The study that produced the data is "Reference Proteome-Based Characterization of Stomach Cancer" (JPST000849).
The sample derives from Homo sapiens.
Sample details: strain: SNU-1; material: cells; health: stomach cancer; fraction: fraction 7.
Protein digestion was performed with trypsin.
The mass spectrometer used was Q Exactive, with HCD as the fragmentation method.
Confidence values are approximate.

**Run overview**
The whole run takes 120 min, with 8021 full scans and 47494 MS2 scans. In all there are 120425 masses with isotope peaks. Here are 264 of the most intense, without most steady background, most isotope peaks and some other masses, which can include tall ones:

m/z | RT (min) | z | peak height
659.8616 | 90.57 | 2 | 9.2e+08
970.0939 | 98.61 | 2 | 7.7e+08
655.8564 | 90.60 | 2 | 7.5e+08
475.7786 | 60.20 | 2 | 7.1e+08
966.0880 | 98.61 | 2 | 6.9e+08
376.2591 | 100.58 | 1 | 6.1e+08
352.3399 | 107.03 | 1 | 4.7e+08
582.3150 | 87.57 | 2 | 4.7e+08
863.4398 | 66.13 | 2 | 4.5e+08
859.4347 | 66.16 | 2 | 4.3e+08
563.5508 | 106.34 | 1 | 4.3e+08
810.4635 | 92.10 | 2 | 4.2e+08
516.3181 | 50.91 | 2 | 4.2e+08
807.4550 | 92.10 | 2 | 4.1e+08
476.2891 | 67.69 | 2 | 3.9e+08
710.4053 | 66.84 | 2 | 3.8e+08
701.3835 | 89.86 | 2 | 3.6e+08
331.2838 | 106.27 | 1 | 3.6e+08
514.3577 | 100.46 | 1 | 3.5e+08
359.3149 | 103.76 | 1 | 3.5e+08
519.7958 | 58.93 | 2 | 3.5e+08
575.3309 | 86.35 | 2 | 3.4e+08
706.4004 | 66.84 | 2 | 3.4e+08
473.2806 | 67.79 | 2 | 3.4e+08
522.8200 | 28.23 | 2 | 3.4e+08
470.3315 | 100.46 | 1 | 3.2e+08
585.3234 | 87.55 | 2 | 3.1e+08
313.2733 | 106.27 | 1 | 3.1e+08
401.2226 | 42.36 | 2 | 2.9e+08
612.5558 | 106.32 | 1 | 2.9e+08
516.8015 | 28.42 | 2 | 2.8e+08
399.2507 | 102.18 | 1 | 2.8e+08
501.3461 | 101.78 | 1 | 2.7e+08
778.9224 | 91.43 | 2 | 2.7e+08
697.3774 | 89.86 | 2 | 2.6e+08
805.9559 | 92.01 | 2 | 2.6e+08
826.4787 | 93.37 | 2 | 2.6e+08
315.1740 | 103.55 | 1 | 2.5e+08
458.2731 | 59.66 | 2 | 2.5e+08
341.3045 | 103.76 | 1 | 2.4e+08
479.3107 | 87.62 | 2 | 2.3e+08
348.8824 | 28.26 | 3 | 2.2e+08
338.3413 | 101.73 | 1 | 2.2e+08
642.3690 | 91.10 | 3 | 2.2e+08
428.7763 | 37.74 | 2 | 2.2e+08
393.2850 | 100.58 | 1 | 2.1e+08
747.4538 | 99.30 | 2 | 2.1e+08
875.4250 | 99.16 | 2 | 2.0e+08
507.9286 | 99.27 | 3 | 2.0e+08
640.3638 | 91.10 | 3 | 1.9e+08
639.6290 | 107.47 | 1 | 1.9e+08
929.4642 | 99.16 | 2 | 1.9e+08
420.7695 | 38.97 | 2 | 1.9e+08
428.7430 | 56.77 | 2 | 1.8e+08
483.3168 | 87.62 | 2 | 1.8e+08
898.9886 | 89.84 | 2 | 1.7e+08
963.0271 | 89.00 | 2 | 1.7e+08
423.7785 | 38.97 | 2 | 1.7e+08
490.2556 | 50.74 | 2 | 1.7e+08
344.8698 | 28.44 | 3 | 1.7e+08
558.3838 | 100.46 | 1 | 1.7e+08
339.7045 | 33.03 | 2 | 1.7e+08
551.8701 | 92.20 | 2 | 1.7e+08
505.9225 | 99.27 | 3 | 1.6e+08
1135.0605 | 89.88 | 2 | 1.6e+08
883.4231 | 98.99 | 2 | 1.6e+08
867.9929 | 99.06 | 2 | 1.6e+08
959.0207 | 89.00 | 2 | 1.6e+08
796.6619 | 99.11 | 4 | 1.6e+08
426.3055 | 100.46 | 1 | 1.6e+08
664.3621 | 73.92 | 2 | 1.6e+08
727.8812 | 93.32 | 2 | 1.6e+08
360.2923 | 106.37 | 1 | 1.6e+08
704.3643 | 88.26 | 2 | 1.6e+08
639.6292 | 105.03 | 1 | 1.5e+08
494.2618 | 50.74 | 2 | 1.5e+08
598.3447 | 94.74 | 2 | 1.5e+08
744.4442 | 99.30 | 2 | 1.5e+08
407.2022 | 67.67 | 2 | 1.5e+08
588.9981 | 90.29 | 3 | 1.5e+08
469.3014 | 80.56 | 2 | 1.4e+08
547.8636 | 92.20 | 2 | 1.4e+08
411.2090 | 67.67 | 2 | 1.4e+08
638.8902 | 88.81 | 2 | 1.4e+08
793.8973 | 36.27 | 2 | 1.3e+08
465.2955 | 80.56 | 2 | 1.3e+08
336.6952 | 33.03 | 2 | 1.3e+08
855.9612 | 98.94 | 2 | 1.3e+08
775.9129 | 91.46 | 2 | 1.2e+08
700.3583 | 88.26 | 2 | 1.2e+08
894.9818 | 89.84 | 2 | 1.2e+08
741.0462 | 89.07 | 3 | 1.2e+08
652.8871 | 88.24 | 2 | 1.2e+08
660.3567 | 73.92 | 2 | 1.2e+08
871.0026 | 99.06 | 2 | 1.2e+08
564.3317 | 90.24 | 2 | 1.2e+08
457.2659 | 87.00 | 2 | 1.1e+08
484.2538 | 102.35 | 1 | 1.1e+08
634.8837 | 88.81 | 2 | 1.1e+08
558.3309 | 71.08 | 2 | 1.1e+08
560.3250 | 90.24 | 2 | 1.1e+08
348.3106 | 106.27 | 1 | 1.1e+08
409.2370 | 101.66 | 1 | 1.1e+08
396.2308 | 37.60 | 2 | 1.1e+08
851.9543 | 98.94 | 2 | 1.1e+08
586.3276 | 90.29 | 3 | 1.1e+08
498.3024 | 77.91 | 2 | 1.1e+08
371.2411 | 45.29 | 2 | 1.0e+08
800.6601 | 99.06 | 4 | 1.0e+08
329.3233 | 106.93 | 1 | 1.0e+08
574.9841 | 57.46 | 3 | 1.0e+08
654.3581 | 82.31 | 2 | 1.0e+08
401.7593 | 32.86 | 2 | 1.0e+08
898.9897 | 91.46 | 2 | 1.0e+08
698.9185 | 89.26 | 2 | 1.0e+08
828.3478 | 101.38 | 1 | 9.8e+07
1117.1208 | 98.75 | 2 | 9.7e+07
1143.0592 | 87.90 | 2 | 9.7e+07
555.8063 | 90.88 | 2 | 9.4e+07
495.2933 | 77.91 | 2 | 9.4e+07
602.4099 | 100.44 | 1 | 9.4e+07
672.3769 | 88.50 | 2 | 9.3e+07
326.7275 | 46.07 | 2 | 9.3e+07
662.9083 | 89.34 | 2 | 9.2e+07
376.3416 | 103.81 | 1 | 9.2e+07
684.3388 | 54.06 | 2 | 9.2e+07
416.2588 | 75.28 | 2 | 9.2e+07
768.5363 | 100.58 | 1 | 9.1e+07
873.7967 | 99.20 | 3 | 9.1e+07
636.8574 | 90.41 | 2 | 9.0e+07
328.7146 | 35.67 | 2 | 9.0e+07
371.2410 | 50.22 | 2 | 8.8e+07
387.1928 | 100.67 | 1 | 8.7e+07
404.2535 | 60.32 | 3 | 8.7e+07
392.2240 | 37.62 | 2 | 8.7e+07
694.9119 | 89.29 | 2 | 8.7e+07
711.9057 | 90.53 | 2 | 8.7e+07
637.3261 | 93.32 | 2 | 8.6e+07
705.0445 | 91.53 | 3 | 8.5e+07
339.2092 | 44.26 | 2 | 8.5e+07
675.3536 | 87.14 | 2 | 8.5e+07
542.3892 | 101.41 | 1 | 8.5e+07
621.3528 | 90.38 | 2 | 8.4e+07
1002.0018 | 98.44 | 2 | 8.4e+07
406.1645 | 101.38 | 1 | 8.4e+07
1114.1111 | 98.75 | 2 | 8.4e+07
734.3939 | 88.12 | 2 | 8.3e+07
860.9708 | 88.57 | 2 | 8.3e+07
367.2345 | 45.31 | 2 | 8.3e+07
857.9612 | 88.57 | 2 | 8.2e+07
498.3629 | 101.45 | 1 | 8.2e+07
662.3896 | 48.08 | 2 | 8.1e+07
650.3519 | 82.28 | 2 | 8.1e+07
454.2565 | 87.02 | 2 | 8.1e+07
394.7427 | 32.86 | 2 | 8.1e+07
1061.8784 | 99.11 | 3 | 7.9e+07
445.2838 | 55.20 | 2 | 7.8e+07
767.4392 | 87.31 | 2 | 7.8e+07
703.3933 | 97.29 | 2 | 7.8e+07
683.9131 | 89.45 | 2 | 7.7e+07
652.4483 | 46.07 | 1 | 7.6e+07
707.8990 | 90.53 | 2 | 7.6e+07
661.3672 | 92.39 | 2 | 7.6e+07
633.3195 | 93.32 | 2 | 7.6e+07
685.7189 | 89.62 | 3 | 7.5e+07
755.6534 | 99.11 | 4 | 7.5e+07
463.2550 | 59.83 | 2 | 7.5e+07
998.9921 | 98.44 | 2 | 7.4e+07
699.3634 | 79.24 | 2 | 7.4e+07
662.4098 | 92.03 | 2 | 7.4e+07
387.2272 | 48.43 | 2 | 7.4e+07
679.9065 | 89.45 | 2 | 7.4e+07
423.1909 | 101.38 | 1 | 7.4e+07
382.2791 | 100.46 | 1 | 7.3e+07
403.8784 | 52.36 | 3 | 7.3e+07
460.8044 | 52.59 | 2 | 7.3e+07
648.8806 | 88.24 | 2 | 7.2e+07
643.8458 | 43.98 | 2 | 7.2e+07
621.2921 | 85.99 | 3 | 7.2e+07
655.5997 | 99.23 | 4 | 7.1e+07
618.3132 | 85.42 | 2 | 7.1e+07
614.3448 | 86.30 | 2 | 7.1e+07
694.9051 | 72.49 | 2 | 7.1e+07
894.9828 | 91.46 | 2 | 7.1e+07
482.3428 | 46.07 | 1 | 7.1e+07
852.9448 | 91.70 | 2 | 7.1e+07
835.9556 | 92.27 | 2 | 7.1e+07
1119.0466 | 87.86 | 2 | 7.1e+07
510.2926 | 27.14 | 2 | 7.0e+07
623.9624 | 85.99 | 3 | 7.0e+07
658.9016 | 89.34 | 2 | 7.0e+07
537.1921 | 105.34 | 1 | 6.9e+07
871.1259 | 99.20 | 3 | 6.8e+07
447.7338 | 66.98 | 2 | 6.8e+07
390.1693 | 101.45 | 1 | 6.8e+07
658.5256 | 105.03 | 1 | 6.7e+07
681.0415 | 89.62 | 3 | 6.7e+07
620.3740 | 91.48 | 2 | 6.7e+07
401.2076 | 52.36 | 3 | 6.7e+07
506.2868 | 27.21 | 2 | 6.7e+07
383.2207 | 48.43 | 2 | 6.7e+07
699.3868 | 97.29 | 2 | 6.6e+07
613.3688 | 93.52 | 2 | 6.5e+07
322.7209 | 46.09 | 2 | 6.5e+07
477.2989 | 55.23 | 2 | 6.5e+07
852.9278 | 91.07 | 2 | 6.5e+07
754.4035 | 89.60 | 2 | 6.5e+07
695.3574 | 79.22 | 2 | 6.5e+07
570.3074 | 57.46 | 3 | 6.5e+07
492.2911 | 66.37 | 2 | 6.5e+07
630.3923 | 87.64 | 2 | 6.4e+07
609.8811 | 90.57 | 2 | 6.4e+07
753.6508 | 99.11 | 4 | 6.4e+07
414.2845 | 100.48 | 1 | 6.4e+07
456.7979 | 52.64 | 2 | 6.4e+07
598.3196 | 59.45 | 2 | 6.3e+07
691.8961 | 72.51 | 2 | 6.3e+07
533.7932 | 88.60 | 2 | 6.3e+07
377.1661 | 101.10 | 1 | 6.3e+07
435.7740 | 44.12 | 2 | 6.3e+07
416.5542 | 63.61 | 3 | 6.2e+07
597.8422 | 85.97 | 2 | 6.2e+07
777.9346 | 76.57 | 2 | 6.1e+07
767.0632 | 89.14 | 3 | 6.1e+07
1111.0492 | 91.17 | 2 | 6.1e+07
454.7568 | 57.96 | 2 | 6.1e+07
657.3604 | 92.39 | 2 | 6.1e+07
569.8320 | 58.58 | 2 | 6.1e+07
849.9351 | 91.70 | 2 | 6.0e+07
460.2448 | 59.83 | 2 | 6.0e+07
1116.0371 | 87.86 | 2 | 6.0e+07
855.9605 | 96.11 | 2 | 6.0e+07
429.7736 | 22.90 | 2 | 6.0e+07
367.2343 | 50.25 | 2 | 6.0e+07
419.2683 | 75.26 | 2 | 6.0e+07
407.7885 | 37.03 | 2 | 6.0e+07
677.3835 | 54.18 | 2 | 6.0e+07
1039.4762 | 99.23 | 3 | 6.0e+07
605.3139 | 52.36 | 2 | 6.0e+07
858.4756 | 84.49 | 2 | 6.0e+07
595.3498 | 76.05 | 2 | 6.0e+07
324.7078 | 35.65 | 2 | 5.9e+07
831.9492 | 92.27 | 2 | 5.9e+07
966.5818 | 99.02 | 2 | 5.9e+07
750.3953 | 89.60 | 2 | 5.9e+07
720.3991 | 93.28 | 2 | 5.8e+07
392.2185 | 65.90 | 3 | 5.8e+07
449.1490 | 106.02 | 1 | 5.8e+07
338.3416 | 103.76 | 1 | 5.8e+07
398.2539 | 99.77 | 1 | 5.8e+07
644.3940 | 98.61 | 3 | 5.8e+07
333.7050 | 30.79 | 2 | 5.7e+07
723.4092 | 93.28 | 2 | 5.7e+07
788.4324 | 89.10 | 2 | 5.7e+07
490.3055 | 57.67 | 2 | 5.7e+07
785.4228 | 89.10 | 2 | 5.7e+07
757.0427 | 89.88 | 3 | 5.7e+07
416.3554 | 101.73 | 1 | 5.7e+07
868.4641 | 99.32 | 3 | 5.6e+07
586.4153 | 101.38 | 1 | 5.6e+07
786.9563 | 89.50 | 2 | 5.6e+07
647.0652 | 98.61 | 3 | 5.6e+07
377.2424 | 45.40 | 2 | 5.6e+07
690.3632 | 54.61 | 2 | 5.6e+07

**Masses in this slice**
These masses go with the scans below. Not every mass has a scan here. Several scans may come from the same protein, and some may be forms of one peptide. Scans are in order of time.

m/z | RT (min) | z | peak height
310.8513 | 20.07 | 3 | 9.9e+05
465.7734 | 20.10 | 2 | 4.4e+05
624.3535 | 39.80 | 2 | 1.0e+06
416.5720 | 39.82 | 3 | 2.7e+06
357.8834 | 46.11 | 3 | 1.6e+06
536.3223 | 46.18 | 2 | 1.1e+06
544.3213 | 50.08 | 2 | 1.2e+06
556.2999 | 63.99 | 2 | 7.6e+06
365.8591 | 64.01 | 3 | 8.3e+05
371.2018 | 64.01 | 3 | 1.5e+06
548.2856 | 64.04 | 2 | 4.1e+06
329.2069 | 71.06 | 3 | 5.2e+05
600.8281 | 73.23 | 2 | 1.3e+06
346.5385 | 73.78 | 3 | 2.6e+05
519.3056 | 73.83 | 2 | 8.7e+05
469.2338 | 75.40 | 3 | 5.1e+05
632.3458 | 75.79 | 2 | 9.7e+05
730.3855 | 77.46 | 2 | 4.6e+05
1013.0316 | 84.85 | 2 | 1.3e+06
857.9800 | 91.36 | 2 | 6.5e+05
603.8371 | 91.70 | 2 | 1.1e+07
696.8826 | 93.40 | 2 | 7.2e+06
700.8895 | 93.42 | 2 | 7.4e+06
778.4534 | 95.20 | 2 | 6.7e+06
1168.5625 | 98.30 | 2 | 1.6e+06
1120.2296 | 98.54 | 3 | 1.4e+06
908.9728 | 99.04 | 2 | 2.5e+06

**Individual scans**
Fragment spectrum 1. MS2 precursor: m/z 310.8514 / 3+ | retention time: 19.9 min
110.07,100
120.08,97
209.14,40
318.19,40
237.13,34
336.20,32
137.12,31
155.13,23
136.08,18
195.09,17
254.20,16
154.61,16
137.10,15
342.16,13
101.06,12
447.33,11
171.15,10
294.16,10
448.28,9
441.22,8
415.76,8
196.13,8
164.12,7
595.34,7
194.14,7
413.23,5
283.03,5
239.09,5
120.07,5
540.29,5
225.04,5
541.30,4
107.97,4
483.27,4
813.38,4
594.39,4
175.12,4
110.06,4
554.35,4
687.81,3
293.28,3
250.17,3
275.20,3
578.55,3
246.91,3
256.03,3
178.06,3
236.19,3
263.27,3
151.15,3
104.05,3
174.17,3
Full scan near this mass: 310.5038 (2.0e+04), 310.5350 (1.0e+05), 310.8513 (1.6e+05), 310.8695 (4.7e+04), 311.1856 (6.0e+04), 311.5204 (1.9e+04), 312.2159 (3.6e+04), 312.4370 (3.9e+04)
Matches:
1. HVVFGHVK[Label:13C(6)15N(2)], probability 99%
Protein: Peptidyl-prolyl cis-trans isomerase F, mitochondrial (PPIF, P30405)
Assigned peaks: {"110.06": "b2-H2O(2+)", "110.07": "imm(H)", "120.08": "imm(F)", "137.12": "y1-H2O", "155.13": "y1", "195.09": "internal-GH", "196.13": "y3(2+)", "209.14": "a2", "236.19": "y2-H2O", "237.13": "b2", "254.20": "y2", "294.16": "internal-GHV", "318.19": "b3-H2O", "336.20": "b3", "342.16": "internal-FGH", "441.22": "internal-VFGH", "448.28": "y4", "483.27": "b4", "540.29": "b5", "595.34": "y5"}

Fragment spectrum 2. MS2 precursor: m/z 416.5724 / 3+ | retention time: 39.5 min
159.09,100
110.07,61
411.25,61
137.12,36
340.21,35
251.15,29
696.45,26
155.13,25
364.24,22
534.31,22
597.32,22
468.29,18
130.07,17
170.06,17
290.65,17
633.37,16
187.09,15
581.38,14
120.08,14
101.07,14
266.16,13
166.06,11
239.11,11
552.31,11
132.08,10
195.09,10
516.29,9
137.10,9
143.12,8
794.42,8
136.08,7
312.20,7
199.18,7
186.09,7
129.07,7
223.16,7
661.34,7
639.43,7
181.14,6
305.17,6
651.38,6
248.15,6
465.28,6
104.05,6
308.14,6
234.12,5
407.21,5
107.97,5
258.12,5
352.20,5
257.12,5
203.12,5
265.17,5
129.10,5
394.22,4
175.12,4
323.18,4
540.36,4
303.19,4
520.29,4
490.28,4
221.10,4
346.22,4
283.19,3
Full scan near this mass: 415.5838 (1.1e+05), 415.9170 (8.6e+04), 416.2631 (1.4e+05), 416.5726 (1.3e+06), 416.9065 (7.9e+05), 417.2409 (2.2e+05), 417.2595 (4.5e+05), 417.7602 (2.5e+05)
Matches:
1. IIHTSVWAGQK[Label:13C(6)15N(2)], probability 95%
Protein: Pre-mRNA-processing-splicing factor 8 (PRPF8, Q6P2Q9)
Assigned peaks: {"101.07": "imm(Q)", "110.07": "imm(H)", "129.07": "internal-AG", "137.12": "y1-H2O", "155.13": "y1", "159.09": "imm(W)", "186.09": "internal-GQ", "199.18": "a2", "221.10": "internal-HT-H2O", "223.16": "internal-IH-CO", "239.11": "internal-HT", "251.15": "internal-IH", "257.12": "internal-AGQ", "258.12": "internal-WA", "265.17": "y2-H2O", "266.16": "y2-NH3", "283.19": "y2", "290.65": "y5-NH3(2+)", "323.18": "y3-NH3", "340.21": "y3", "346.22": "b3-H2O", "352.20": "internal-IHT", "364.24": "b3", "394.22": "y4-NH3", "411.25": "y4", "465.28": "b4", "534.31": "b5-H2O", "552.31": "b5", "597.32": "y5", "633.37": "b6-H2O", "651.38": "b6"}

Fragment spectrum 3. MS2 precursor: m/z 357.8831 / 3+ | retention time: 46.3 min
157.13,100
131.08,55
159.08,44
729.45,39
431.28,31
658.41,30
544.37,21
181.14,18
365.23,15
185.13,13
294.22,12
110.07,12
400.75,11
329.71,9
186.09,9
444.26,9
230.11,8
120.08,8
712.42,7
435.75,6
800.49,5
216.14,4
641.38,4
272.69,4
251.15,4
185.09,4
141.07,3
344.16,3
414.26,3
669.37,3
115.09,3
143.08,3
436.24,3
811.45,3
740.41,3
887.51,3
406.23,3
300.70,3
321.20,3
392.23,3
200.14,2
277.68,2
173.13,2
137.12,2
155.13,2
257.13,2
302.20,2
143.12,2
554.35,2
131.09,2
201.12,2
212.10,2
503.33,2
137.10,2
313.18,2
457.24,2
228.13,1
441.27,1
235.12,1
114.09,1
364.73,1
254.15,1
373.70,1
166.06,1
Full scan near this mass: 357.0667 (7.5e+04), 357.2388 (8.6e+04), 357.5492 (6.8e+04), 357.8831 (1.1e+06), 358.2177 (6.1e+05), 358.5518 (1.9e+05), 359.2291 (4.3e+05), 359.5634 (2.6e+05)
Matches:
1. AISAANLHLR[Label:13C(6)], probability 99%
Protein: Pre-mRNA-processing-splicing factor 8 (PRPF8, Q6P2Q9)
Assigned peaks: {"110.07": "imm(H)", "115.09": "internal-AA-CO", "131.08": "internal-SA-CO", "141.07": "internal-SA-H2O", "143.08": "internal-AA", "157.13": "a2", "159.08": "internal-SA", "173.13": "internal-IS-CO", "181.14": "y1", "185.13": "b2", "186.09": "internal-AN", "200.14": "internal-NL-CO", "201.12": "internal-IS", "212.10": "internal-SAA-H2O", "216.14": "y3(2+)", "228.13": "internal-NL", "230.11": "internal-SAA", "251.15": "internal-LH", "254.15": "b3-H2O", "257.13": "internal-AAN", "272.69": "y4(2+)", "294.22": "y2", "321.20": "y5-NH3(2+)", "329.71": "y5(2+)", "344.16": "internal-SAAN", "365.23": "y6(2+)", "392.23": "y7-NH3(2+)", "400.75": "y7(2+)", "414.26": "y3-NH3", "431.28": "y3", "435.75": "y8-NH3(2+)", "444.26": "y8(2+)", "544.37": "y4", "641.38": "y5-NH3", "658.41": "y5", "712.42": "y6-NH3", "729.45": "y6", "800.49": "y7", "887.51": "y8"}

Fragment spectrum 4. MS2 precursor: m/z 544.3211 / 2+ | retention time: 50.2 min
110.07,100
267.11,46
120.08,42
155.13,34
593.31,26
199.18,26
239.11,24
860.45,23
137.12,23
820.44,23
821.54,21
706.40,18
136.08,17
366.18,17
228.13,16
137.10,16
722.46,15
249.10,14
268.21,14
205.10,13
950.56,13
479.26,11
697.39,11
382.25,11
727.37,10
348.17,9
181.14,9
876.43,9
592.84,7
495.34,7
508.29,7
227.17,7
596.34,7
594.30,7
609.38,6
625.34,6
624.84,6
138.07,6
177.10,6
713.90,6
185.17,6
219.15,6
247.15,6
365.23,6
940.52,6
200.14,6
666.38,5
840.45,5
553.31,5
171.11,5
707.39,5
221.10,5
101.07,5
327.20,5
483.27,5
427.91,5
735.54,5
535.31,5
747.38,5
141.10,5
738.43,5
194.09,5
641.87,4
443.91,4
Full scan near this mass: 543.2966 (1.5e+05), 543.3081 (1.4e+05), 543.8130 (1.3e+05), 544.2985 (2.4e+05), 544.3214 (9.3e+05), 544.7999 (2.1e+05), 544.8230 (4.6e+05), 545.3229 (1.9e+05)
Matches:
1. HEVININLK[Label:13C(6)15N(2)], probability 99%
Protein: Glutathione S-transferase omega-1 (GSTO1, P78417)
Assigned peaks: {"110.07": "imm(H)", "137.12": "y1-H2O", "155.13": "y1", "200.14": "internal-IN-CO", "228.13": "internal-IN", "239.11": "a2", "249.10": "b2-H2O", "267.11": "b2", "268.21": "y2", "327.20": "internal-VIN", "348.17": "b3-H2O", "365.23": "y3-NH3", "366.18": "b3", "382.25": "y3", "479.26": "b4", "495.34": "y4", "593.31": "b5", "609.38": "y5", "706.40": "b6", "722.46": "y6", "820.44": "b7"}

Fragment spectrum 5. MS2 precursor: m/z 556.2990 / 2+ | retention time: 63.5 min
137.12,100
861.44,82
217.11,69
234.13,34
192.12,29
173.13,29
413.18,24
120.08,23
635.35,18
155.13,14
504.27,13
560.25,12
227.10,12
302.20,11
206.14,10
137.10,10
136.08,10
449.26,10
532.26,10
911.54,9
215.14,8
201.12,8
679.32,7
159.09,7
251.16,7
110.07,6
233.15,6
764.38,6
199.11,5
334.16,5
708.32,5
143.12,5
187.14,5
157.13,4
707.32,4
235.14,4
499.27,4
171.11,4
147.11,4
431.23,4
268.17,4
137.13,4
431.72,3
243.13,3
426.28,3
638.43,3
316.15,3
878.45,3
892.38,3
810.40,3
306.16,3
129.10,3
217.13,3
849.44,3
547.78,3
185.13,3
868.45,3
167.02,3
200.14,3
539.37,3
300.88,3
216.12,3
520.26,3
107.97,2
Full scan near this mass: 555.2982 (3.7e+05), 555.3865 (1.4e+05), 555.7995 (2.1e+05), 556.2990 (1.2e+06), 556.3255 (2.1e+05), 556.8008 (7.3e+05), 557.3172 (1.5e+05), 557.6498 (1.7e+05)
Matches:
1. NK[Label:13C(6)15N(2)]PEWFFK[Label:13C(6)15N(2)], probability 99%
Protein: Glutathione S-transferase omega-1 (GSTO1, P78417)
Assigned peaks: {"120.08": "imm(F)", "137.12": "y1-H2O", "155.13": "y1", "159.09": "imm(W)", "233.15": "b2-H2O", "234.13": "b2-NH3", "251.16": "b2", "302.20": "y2", "413.18": "internal-PEW", "431.23": "y6(2+)", "449.26": "y3", "499.27": "y7(2+)", "547.78": "prec-NH3(2+)", "560.25": "internal-PEWF", "635.35": "y4", "707.32": "internal-PEWFF", "764.38": "y5", "810.40": "b6", "861.44": "y6"}

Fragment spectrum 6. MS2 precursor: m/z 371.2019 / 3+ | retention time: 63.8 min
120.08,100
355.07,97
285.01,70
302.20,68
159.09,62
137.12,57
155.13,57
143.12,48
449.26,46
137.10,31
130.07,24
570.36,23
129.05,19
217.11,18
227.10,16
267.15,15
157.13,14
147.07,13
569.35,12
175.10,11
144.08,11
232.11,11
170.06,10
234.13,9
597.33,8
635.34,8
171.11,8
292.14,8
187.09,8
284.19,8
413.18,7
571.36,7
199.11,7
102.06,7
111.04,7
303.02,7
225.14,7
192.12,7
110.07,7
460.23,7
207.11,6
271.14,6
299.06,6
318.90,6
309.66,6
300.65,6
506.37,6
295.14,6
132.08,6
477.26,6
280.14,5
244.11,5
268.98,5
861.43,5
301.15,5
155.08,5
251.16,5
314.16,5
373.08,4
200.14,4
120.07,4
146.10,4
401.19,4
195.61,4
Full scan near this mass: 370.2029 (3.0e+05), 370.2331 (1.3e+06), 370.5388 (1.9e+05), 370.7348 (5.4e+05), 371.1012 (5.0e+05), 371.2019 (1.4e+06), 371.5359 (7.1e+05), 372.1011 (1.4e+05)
The same neutral mass as scan 5, in a different charge state and at about the same time. Recurring here: scan 5's b2, y1, y2, y3, y4 and y6.
Matches:
1. NK[Label:13C(6)15N(2)]PEWFFK[Label:13C(6)15N(2)], probability 99%
Protein: Glutathione S-transferase omega-1 (GSTO1, P78417)
Assigned peaks: {"102.06": "imm(E)", "120.08": "imm(F)", "137.12": "y1-H2O", "155.13": "y1", "159.09": "imm(W)", "225.14": "y3(2+)", "234.13": "b2-NH3", "251.16": "b2", "284.19": "y2-H2O", "302.20": "y2", "309.66": "y4-NH3(2+)", "413.18": "internal-PEW", "449.26": "y3", "460.23": "b4-NH3", "477.26": "b4", "635.34": "y4", "861.43": "y6"}

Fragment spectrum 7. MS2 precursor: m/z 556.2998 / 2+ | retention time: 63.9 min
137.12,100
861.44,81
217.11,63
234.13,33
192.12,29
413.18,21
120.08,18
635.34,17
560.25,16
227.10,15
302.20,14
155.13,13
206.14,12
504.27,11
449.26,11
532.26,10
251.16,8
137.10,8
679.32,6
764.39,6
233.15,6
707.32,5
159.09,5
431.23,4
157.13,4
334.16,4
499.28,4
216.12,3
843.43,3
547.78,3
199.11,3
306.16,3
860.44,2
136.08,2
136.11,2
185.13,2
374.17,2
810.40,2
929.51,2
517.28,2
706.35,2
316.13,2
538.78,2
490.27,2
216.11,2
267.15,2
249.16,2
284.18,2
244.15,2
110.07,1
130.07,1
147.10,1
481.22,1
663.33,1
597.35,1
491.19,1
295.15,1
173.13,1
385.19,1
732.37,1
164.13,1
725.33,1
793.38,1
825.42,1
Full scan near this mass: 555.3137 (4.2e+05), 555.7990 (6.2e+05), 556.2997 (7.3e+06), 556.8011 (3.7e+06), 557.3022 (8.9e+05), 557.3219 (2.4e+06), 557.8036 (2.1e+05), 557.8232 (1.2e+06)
Same neutral mass as scan 6, at another charge and at about the same time. The peaks in common include scan 6's b2, y1, y2, y3, y4 and y6.
Matches:
1. NK[Label:13C(6)15N(2)]PEWFFK[Label:13C(6)15N(2)], probability 99%
Protein: Glutathione S-transferase omega-1 (GSTO1, P78417)
Assigned peaks: {"120.08": "imm(F)", "137.12": "y1-H2O", "155.13": "y1", "159.09": "imm(W)", "233.15": "b2-H2O", "234.13": "b2-NH3", "251.16": "b2", "284.18": "y2-H2O", "302.20": "y2", "413.18": "internal-PEW", "431.23": "y6(2+)", "449.26": "y3", "481.22": "internal-WFF", "490.27": "y7-H2O(2+)", "499.28": "y7(2+)", "547.78": "prec-NH3(2+)", "560.25": "internal-PEWF", "635.34": "y4", "663.33": "b5", "707.32": "internal-PEWFF", "764.39": "y5", "793.38": "b6-NH3", "810.40": "b6", "843.43": "y6-H2O", "861.44": "y6"}

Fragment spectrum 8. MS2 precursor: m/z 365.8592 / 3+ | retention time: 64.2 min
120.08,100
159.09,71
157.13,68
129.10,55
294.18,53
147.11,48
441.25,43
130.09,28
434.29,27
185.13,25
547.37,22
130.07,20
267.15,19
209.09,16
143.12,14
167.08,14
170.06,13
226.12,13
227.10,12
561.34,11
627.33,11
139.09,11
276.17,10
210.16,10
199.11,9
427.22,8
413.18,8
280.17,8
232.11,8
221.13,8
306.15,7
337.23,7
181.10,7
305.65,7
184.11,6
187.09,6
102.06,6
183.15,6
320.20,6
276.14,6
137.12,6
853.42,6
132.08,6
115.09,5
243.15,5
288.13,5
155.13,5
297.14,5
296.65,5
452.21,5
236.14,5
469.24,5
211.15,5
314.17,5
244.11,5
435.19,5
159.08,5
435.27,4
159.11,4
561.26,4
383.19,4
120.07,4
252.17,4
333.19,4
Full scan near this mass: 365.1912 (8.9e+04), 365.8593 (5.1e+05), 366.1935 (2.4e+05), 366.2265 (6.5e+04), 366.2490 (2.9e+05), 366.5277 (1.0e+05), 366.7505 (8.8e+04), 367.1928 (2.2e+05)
Matches:
1. NKPEWFFK, probability 98%
Protein: Glutathione S-transferase omega-1 (GSTO1, P78417)
Assigned peaks: {"102.06": "imm(E)", "120.08": "imm(F)", "129.10": "y1-H2O", "130.09": "y1-NH3", "147.11": "y1", "159.09": "imm(W)", "199.11": "internal-PE-CO", "209.09": "internal-PE-H2O", "221.13": "y3(2+)", "226.12": "b2-NH3", "227.10": "internal-PE", "243.15": "b2", "276.17": "y2-H2O", "294.18": "y2", "305.65": "y4-NH3(2+)", "314.17": "y4(2+)", "413.18": "internal-PEW", "427.22": "y6(2+)", "441.25": "y3", "452.21": "b4-NH3", "469.24": "b4", "627.33": "y4", "853.42": "y6"}

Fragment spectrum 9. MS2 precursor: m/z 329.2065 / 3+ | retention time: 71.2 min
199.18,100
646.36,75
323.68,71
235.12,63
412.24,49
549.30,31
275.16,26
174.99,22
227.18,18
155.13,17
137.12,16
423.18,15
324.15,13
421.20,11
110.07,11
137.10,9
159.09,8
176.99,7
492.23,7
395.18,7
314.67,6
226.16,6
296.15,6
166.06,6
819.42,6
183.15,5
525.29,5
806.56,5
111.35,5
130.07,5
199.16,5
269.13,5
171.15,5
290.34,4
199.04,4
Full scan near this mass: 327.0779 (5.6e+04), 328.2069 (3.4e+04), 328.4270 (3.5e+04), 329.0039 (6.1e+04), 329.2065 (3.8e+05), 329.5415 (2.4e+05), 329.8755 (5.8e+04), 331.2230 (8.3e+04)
Matches:
1. LLLPHWAK[Label:13C(6)15N(2)], probability 99%
Protein: Lysosomal acid glucosylceramidase (GBA1, P04062)
Assigned peaks: {"110.07": "imm(H)", "137.12": "y1-H2O", "155.13": "y1", "159.09": "imm(W)", "199.18": "a2", "226.16": "y2", "227.18": "b2", "235.12": "internal-PH", "275.16": "y4(2+)", "296.15": "internal-HW-CO", "323.68": "y5(2+)", "324.15": "internal-HW", "395.18": "internal-HWA", "412.24": "y3", "421.20": "internal-PHW", "492.23": "internal-PHWA", "549.30": "y4", "646.36": "y5"}

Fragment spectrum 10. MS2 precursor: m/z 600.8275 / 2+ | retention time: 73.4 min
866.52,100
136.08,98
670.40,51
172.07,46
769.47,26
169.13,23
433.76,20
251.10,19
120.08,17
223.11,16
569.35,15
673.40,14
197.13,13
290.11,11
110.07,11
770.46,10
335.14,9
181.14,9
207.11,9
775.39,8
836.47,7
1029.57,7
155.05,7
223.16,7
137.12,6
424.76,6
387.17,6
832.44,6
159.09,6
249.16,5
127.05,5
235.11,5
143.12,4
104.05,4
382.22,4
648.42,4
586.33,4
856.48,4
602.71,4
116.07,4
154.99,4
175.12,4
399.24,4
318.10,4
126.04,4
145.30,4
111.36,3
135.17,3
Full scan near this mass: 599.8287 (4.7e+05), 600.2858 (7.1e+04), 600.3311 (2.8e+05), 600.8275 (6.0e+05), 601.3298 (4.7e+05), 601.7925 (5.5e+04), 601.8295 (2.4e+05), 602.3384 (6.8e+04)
Matches:
1. GNYPVTGLAFR[Label:13C(6)], probability 99%
Protein: Vacuolar protein sorting-associated protein 11 homolog (VPS11, Q9H270)
Assigned peaks: {"120.08": "imm(F)", "136.08": "imm(Y)", "155.05": "b2-NH3", "169.13": "internal-PV-CO", "172.07": "b2", "181.14": "y1", "197.13": "internal-PV", "318.10": "b3-NH3", "335.14": "b3", "399.24": "y3", "424.76": "y8-H2O(2+)", "433.76": "y8(2+)", "569.35": "y5", "670.40": "y6", "769.47": "y7", "866.52": "y8"}

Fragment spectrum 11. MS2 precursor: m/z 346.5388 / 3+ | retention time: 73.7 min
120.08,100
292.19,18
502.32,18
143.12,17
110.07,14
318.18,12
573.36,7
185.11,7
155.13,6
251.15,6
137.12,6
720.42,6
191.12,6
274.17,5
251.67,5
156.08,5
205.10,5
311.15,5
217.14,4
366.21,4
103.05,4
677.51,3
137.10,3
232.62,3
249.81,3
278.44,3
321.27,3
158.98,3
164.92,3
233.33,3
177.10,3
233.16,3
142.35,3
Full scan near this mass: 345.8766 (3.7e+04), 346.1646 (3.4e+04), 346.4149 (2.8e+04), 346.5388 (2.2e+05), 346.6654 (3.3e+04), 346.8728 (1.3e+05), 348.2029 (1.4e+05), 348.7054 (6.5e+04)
Matches:
1. FGLFAPIHK[Label:13C(6)15N(2)], probability 99%
Protein: CAP-Gly domain-containing linker protein 2 (CLIP2, Q9UDT6)
Assigned peaks: {"110.07": "imm(H)", "120.08": "imm(F)", "137.12": "y1-H2O", "155.13": "y1", "177.10": "a2", "205.10": "b2", "251.15": "internal-IH", "251.67": "y4(2+)", "274.17": "y2-H2O", "292.19": "y2", "318.18": "b3", "502.32": "y4", "573.36": "y5", "720.42": "y6"}

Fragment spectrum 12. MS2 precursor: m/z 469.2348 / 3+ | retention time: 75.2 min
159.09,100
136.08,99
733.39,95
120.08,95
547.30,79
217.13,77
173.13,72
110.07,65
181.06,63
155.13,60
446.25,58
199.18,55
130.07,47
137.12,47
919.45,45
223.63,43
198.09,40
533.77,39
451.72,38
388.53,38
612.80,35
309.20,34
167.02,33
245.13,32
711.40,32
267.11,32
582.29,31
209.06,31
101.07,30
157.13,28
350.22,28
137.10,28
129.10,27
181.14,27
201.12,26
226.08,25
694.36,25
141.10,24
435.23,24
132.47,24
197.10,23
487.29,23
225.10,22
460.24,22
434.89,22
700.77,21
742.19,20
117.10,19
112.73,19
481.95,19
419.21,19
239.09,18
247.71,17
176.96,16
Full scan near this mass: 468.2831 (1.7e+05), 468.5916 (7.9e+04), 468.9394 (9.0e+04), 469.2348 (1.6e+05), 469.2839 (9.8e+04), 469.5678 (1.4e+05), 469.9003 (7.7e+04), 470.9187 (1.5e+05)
Matches:
1. QNPFWWTHQR[Label:13C(6)], probability 99%
Protein: Pre-mRNA-processing-splicing factor 8 (PRPF8, Q6P2Q9)
Assigned peaks: {"101.07": "a1", "110.07": "imm(H)", "120.08": "imm(F)", "159.09": "imm(W)", "181.14": "y1", "217.13": "internal-PF-CO", "223.63": "y3(2+)", "225.10": "b2-H2O", "226.08": "b2-NH3", "245.13": "internal-PF", "309.20": "y2", "388.53": "y8(3+)", "446.25": "y3", "451.72": "y6-NH3(2+)", "460.24": "y6(2+)", "533.77": "y7(2+)", "547.30": "y4", "582.29": "y8(2+)", "733.39": "y5"}

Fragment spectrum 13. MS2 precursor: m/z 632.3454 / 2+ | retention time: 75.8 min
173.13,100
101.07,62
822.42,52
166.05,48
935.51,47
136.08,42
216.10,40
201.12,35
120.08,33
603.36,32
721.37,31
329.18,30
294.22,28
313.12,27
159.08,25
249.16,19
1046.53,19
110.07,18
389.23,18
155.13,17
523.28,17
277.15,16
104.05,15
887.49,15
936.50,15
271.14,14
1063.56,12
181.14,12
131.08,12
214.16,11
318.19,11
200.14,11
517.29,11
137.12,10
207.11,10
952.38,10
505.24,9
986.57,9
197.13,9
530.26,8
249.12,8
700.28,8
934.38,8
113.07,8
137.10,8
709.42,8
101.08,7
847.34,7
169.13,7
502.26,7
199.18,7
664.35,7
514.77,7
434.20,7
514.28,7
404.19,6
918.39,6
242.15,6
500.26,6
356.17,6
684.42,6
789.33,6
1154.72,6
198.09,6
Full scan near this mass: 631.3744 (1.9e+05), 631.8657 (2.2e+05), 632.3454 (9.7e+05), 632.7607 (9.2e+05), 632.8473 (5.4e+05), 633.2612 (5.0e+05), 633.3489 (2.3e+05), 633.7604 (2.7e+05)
Matches:
1. SLQLTGFQAYK[Label:13C(6)15N(2)], probability 99%
Protein: Vacuolar protein sorting-associated protein 11 homolog (VPS11, Q9H270)
Assigned peaks: {"101.07": "imm(Q)", "120.08": "imm(F)", "131.08": "internal-TG-CO", "136.08": "imm(Y)", "137.12": "y1-H2O", "155.13": "y1", "159.08": "internal-TG", "173.13": "a2", "201.12": "b2", "214.16": "internal-LQ-CO", "242.15": "internal-LQ", "318.19": "y2", "329.18": "b3", "389.23": "y3", "404.19": "internal-GFQA", "434.20": "internal-TGFQ", "500.26": "y4-NH3", "517.29": "y4", "523.28": "y9-H2O(2+)", "664.35": "y5", "721.37": "y6", "822.42": "y7", "935.51": "y8", "1063.56": "y9"}

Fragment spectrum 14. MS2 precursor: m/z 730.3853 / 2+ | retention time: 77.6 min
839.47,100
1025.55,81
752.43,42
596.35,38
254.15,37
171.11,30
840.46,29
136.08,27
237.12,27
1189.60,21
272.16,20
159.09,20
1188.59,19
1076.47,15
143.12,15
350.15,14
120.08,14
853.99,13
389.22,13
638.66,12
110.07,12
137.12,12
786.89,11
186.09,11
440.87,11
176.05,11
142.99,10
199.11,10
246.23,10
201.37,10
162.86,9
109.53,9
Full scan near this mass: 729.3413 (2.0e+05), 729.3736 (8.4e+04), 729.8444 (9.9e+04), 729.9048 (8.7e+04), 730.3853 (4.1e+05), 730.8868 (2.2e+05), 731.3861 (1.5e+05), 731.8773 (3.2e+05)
Matches:
1. VATYWSGVGLTGSR[Label:13C(6)], probability 90%
Protein: Uridine diphosphate glucose pyrophosphatase NUDT14 (NUDT14, O95848)
Assigned peaks: {"136.08": "imm(Y)", "143.12": "a2", "159.09": "imm(W)", "171.11": "b2", "254.15": "b3-H2O", "272.16": "b3", "350.15": "internal-YW", "596.35": "y6", "839.47": "y9", "1025.55": "y10"}

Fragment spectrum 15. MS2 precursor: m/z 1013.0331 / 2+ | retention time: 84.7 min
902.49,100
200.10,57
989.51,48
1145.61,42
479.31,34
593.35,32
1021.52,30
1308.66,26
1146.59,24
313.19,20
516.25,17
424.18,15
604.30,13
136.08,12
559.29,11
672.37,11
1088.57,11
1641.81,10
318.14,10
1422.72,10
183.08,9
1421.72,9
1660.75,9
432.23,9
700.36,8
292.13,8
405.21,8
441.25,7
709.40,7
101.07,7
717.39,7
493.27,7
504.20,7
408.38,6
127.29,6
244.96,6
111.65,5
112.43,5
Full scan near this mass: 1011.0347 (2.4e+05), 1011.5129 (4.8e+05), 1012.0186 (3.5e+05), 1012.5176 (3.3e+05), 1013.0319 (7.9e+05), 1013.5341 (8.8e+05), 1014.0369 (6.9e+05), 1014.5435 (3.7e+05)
Matches:
1. AQIAGYLYGVSPPDNPQVK[Label:13C(6)15N(2)], probability 99%
Protein: Pre-mRNA-processing-splicing factor 8 (PRPF8, Q6P2Q9)
Assigned peaks: {"101.07": "imm(Q)", "136.08": "imm(Y)", "183.08": "b2-NH3", "200.10": "b2", "292.13": "internal-AGY", "313.19": "b3", "405.21": "internal-IAGY", "424.18": "internal-PPDN", "441.25": "b5", "479.31": "y4", "593.35": "y5", "604.30": "b6", "700.36": "b7-NH3", "717.39": "b7", "902.49": "y8", "989.51": "y9", "1088.57": "y10", "1145.61": "y11", "1308.66": "y12", "1641.81": "y15"}

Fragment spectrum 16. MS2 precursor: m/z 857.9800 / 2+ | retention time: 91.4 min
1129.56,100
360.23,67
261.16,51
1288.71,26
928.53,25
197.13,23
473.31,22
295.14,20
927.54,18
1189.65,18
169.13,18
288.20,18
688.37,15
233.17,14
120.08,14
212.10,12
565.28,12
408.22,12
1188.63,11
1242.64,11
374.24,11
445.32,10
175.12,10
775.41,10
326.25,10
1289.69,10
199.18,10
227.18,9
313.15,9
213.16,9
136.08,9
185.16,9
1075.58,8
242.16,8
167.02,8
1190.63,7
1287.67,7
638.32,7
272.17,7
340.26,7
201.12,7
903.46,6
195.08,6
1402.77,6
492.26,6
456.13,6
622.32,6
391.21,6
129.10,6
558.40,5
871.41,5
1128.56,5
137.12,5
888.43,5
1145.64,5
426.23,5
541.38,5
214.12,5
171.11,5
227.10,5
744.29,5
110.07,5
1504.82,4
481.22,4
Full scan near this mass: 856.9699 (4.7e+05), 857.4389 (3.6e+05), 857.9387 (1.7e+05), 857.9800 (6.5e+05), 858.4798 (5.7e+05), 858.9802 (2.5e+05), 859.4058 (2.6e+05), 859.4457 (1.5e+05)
Matches:
1. LFVLLPEQSPVSYSK[Label:13C(6)15N(2)], probability 99%
Protein: Ubiquitin carboxyl-terminal hydrolase 47 (USP47, Q96K76)
Assigned peaks: {"120.08": "imm(F)", "136.08": "imm(Y)", "137.12": "y1-H2O", "169.13": "internal-PV-CO", "185.16": "internal-VL-CO", "197.13": "internal-PV", "199.18": "internal-LL-CO", "213.16": "internal-VL", "227.10": "internal-PE", "227.18": "internal-LL", "233.17": "a2", "242.16": "y2", "261.16": "b2", "295.14": "internal-QSP-H2O", "313.15": "internal-QSP", "326.25": "internal-VLL", "360.23": "b3", "445.32": "a4", "473.31": "b4", "492.26": "y4", "565.28": "y10(2+)", "638.32": "internal-PEQSPV", "688.37": "y6", "775.41": "y7", "903.46": "y8", "1129.56": "y10", "1242.64": "y11"}

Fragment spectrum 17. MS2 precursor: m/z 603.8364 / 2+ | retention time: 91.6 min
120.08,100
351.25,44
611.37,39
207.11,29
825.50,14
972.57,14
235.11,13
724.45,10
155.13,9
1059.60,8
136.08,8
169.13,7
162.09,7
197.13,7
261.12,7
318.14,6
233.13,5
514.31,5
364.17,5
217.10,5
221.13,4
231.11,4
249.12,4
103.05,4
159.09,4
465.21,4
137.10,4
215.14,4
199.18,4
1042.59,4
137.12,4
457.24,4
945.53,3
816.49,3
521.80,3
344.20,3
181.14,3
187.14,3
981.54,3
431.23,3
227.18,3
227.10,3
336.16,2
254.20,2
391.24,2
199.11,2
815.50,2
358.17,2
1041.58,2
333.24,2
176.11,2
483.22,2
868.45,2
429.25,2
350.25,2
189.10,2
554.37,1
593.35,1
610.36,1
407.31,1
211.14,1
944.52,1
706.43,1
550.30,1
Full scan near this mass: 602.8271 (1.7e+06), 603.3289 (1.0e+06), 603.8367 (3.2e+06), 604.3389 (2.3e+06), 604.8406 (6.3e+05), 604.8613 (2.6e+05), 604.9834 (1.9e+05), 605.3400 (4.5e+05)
Matches:
1. FSFTLPYPVK[Label:13C(6)15N(2)], probability 99%
Protein: Very-long-chain (3R)-3-hydroxyacyl-CoA dehydratase 3 (HACD3, Q9P035)
Assigned peaks: {"120.08": "imm(F)", "136.08": "imm(Y)", "137.12": "y1-H2O", "155.13": "y1", "169.13": "internal-PV-CO", "187.14": "internal-TL-CO", "197.13": "internal-PV", "207.11": "a2", "211.14": "internal-LP", "215.14": "internal-TL", "217.10": "b2-H2O", "221.13": "internal-FT-CO", "231.11": "internal-FT-H2O", "233.13": "internal-PY-CO", "235.11": "b2", "249.12": "internal-FT", "254.20": "y2", "261.12": "internal-PY", "318.14": "internal-SFT-H2O", "333.24": "y3-H2O", "336.16": "internal-SFT", "351.25": "y3", "364.17": "b3-H2O", "457.24": "internal-PYPV", "465.21": "b4-H2O", "483.22": "b4", "514.31": "y4", "611.37": "y5", "724.45": "y6", "825.50": "y7", "972.57": "y8", "1041.58": "y9-H2O", "1059.60": "y9"}

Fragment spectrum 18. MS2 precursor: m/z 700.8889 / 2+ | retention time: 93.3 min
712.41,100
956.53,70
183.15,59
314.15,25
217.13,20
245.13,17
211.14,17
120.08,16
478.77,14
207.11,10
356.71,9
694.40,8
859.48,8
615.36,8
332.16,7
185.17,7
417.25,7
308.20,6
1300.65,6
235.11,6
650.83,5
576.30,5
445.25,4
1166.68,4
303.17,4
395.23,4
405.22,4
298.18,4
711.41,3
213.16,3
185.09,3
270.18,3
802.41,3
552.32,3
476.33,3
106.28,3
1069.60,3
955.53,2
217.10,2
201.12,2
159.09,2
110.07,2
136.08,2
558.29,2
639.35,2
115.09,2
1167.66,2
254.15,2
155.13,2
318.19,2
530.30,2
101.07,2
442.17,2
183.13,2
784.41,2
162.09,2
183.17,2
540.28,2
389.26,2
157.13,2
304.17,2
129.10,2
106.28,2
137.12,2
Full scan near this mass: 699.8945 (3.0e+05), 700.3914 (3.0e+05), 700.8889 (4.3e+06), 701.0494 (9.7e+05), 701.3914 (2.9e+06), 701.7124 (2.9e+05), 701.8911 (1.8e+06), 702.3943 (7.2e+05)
Matches:
1. FSPIPFPPLSYK[Label:13C(6)15N(2)], probability 99%
Protein: Pre-mRNA-processing-splicing factor 8 (PRPF8, Q6P2Q9)
Assigned peaks: {"120.08": "imm(F)", "136.08": "imm(Y)", "137.12": "y1-H2O", "155.13": "y1", "183.15": "internal-PI-CO", "185.09": "internal-SP", "201.12": "internal-LS", "207.11": "a2", "211.14": "internal-PI", "217.10": "b2-H2O", "217.13": "internal-PF-CO", "235.11": "b2", "245.13": "internal-PF", "298.18": "internal-SPI", "304.17": "a3", "308.20": "internal-PIP", "314.15": "b3-H2O", "318.19": "y2", "332.16": "b3", "356.71": "y6(2+)", "395.23": "internal-SPIP", "405.22": "y3", "417.25": "a4", "445.25": "b4", "478.77": "y8(2+)", "552.32": "internal-PIPFP", "558.29": "internal-PPLSY", "615.36": "y5", "639.35": "internal-PFPPLS", "694.40": "y6-H2O", "712.41": "y6", "859.48": "y7", "956.53": "y8", "1166.68": "y10"}

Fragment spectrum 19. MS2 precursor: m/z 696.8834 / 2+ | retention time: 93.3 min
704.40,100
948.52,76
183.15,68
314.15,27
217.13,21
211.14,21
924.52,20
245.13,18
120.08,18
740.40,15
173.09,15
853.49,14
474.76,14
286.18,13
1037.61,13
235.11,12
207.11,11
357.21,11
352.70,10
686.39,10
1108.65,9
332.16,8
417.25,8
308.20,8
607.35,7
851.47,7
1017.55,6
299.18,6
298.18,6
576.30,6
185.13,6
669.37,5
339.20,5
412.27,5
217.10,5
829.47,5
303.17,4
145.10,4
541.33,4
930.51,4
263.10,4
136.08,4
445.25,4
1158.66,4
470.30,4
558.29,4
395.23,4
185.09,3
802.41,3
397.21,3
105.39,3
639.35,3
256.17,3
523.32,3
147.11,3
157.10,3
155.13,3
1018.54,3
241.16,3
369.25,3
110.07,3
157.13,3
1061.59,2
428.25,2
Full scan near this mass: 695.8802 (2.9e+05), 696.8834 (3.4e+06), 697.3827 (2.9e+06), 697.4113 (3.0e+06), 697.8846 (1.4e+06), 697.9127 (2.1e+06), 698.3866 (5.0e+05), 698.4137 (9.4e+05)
Compared with scan 18, this peptide measures about 8.01 Da lighter. Recurring here: scan 18's b2, b3 and b4. Shifted by that mass, divided by the ion's charge: scan 18's y1 to 147.11, y3 to 397.21, y5 to 607.35, y6 to 704.40, y6(2+) to 352.70.
Matches:
1. FSPIPFPPLSYK, probability 99%
Protein: Pre-mRNA-processing-splicing factor 8 (PRPF8, Q6P2Q9)
Assigned peaks: {"120.08": "imm(F)", "136.08": "imm(Y)", "147.11": "y1", "157.10": "internal-SP-CO", "183.15": "internal-PI-CO", "185.09": "internal-SP", "207.11": "a2", "211.14": "internal-PI", "217.10": "b2-H2O", "217.13": "internal-PF-CO", "235.11": "b2", "245.13": "internal-PF", "298.18": "internal-SPI", "308.20": "internal-PIP", "314.15": "b3-H2O", "332.16": "b3", "352.70": "y6(2+)", "395.23": "internal-SPIP", "397.21": "y3", "417.25": "a4", "445.25": "b4", "474.76": "y8(2+)", "558.29": "internal-PPLSY", "607.35": "y5", "639.35": "internal-PFPPLS", "686.39": "y6-H2O", "704.40": "y6", "851.47": "y7", "930.51": "y8-H2O", "948.52": "y8", "1061.59": "y9", "1158.66": "y10"}

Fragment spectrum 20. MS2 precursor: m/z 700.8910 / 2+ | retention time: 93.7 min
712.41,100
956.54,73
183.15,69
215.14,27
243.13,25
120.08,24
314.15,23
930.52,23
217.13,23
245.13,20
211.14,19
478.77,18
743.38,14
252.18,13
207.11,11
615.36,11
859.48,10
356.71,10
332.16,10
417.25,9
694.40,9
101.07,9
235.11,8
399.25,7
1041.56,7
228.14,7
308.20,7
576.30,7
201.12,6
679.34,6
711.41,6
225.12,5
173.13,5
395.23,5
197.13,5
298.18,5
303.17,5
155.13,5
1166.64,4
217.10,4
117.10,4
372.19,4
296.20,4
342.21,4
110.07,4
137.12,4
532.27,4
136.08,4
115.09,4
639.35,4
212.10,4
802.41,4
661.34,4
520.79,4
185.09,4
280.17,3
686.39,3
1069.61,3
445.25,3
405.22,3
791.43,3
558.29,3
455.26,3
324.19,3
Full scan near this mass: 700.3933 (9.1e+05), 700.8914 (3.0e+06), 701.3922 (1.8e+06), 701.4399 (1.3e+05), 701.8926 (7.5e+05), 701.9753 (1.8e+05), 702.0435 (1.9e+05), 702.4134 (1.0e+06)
The same precursor as scan 18 and at about the same time. The peaks in common include scan 18's y1, y3, y5, y6, y6(2+), y7, y8 and y8(2+).
Matches:
1. FSPIPFPPLSYK[Label:13C(6)15N(2)], probability 99%
Protein: Pre-mRNA-processing-splicing factor 8 (PRPF8, Q6P2Q9)
Assigned peaks: {"120.08": "imm(F)", "136.08": "imm(Y)", "137.12": "y1-H2O", "155.13": "y1", "173.13": "internal-LS-CO", "183.15": "internal-PI-CO", "185.09": "internal-SP", "201.12": "internal-LS", "207.11": "a2", "211.14": "internal-PI", "217.10": "b2-H2O", "217.13": "internal-PF-CO", "235.11": "b2", "245.13": "internal-PF", "280.17": "internal-SPI-H2O", "298.18": "internal-SPI", "308.20": "internal-PIP", "314.15": "b3-H2O", "332.16": "b3", "356.71": "y6(2+)", "395.23": "internal-SPIP", "405.22": "y3", "417.25": "a4", "445.25": "b4", "455.26": "internal-PIPF", "478.77": "y8(2+)", "558.29": "internal-PPLSY", "615.36": "y5", "639.35": "internal-PFPPLS", "694.40": "y6-H2O", "712.41": "y6", "859.48": "y7", "956.54": "y8"}

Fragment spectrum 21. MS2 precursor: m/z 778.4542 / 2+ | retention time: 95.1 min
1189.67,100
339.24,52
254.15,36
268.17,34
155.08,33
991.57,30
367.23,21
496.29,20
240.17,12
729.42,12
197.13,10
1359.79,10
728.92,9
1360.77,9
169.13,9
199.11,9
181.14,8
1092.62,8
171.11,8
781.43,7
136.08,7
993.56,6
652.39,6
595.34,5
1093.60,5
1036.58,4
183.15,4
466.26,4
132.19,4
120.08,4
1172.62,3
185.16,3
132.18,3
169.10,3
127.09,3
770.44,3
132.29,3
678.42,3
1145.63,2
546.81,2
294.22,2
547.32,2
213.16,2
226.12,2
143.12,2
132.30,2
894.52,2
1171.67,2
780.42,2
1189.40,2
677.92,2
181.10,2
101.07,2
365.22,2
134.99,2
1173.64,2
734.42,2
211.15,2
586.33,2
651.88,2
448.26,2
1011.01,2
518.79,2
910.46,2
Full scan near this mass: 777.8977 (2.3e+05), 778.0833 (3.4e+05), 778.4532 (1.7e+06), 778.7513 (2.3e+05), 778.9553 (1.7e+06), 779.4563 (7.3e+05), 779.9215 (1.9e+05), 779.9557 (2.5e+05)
Matches:
1. VPGLPTPIENMILR[Label:13C(6)], probability 99%
Protein: Pre-mRNA-processing-splicing factor 8 (PRPF8, Q6P2Q9)
Assigned peaks: {"127.09": "internal-PG-CO", "143.12": "internal-GL-CO", "155.08": "internal-PG", "169.13": "a2", "171.11": "internal-GL", "181.10": "internal-PT-H2O", "181.14": "y1", "183.15": "internal-LP-CO", "197.13": "b2", "199.11": "internal-PT", "211.15": "internal-LP", "254.15": "b3", "268.17": "internal-PGL", "294.22": "y2", "339.24": "a4", "365.22": "internal-PGLP", "367.23": "b4", "466.26": "internal-PGLPT", "496.29": "y8(2+)", "546.81": "y9(2+)", "547.32": "b6-H2O", "586.33": "y10-H2O(2+)", "595.34": "y10(2+)", "651.88": "y11(2+)", "652.39": "y5", "728.92": "y13(2+)", "729.42": "y13(2+)+i", "781.43": "y6", "894.52": "y7", "991.57": "y8", "1092.62": "y9", "1171.67": "y10-H2O", "1189.67": "y10", "1359.79": "y12"}

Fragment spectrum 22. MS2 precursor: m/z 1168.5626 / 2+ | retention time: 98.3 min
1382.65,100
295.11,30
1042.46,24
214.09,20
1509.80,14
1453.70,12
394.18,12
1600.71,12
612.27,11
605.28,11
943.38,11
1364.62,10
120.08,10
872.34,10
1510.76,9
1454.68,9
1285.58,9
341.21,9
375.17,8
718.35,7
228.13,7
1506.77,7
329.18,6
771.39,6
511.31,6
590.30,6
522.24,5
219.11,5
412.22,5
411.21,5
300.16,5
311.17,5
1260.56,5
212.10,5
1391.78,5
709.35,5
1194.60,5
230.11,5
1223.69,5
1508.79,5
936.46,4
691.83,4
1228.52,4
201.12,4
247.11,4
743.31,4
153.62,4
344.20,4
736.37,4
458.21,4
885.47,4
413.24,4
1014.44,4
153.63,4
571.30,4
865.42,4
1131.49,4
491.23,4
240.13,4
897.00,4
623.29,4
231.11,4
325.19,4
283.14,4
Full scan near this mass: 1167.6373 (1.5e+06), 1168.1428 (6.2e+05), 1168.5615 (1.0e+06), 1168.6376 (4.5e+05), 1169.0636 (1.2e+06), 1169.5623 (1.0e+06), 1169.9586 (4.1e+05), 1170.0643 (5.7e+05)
Matches:
1. FM[Oxidation]VQTIFAPPNTSDMEAVWK[Label:13C(6)15N(2)], probability 99%
Protein: Vesicle-associated membrane protein-associated protein A (VAPA, Q9P0L0)
Assigned peaks: {"120.08": "imm(F)", "212.10": "internal-PN", "219.11": "internal-FA", "228.13": "internal-VQ", "230.11": "internal-QT", "231.11": "b2-CH4SO", "247.11": "internal-M[Oxidation]V", "295.11": "b2", "300.16": "internal-EAV", "311.17": "internal-VQT-H2O", "329.18": "internal-VQT", "341.21": "y2", "375.17": "internal-M[Oxidation]VQ", "394.18": "b3", "511.31": "y4", "522.24": "b4", "605.28": "b5-H2O", "623.29": "b5", "691.83": "y12(2+)", "718.35": "b6-H2O", "736.37": "b6", "771.39": "y6", "865.42": "b7-H2O", "936.46": "b8-H2O", "1285.58": "y11", "1364.62": "y12-H2O", "1382.65": "y12", "1453.70": "y13"}

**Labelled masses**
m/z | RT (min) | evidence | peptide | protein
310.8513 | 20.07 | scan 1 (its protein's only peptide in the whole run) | HVVFGHVK[Label:13C(6)15N(2)] | PPIF (rests on one peptide)
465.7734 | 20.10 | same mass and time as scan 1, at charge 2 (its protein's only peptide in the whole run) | HVVFGHVK[Label:13C(6)15N(2)] | PPIF (rests on one peptide)
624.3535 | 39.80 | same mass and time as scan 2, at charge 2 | IIHTSVWAGQK[Label:13C(6)15N(2)] | PRPF8
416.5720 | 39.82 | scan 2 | IIHTSVWAGQK[Label:13C(6)15N(2)] | PRPF8
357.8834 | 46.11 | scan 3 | AISAANLHLR[Label:13C(6)] | PRPF8
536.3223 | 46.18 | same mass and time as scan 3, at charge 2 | AISAANLHLR[Label:13C(6)] | PRPF8
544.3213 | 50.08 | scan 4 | HEVININLK[Label:13C(6)15N(2)] | GSTO1
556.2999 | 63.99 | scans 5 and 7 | NK[Label:13C(6)15N(2)]PEWFFK[Label:13C(6)15N(2)] | GSTO1
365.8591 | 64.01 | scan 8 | NKPEWFFK | GSTO1
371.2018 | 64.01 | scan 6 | NK[Label:13C(6)15N(2)]PEWFFK[Label:13C(6)15N(2)] | GSTO1
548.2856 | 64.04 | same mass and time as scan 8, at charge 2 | NKPEWFFK | GSTO1
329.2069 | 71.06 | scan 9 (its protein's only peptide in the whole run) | LLLPHWAK[Label:13C(6)15N(2)] | GBA1 (rests on one peptide)
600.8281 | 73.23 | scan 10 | GNYPVTGLAFR[Label:13C(6)] | VPS11
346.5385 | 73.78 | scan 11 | FGLFAPIHK[Label:13C(6)15N(2)] | CLIP2
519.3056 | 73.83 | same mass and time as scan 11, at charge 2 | FGLFAPIHK[Label:13C(6)15N(2)] | CLIP2
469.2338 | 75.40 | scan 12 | QNPFWWTHQR[Label:13C(6)] | PRPF8
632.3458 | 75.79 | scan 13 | SLQLTGFQAYK[Label:13C(6)15N(2)] | VPS11
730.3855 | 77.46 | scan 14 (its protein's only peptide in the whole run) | VATYWSGVGLTGSR[Label:13C(6)] | NUDT14 (rests on one peptide)
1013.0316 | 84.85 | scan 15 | AQIAGYLYGVSPPDNPQVK[Label:13C(6)15N(2)] | PRPF8
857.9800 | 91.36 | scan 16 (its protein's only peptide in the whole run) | LFVLLPEQSPVSYSK[Label:13C(6)15N(2)] | USP47 (rests on one peptide)
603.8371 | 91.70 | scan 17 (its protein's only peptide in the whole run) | FSFTLPYPVK[Label:13C(6)15N(2)] | HACD3 (rests on one peptide)
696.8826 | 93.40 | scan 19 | FSPIPFPPLSYK | PRPF8
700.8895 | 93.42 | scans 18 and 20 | FSPIPFPPLSYK[Label:13C(6)15N(2)] | PRPF8
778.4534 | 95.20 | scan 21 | VPGLPTPIENMILR[Label:13C(6)] | PRPF8
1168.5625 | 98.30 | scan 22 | FM[Oxidation]VQTIFAPPNTSDMEAVWK[Label:13C(6)15N(2)] | VAPA
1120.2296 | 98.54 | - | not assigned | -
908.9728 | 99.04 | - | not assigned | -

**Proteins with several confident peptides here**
- Scans 2, 3, 12, 15, 18, 19, 20 and 21: 6 peptides of Pre-mRNA-processing-splicing factor 8 (PRPF8, Q6P2Q9). These scans cover residues 728-741, 822-833, 1450-1459, 1821-1831, 2077-2086 and 2122-2140 of its 2335 residues.
- Scans 4, 5, 6, 7 and 8: 2 peptides of Glutathione S-transferase omega-1 (GSTO1, P78417). These scans cover residues 49-65 of its 241 residues.
- Scans 10 and 13: 2 peptides of Vacuolar protein sorting-associated protein 11 homolog (VPS11, Q9H270). These scans cover residues 74-84 and 185-195 of its 941 residues.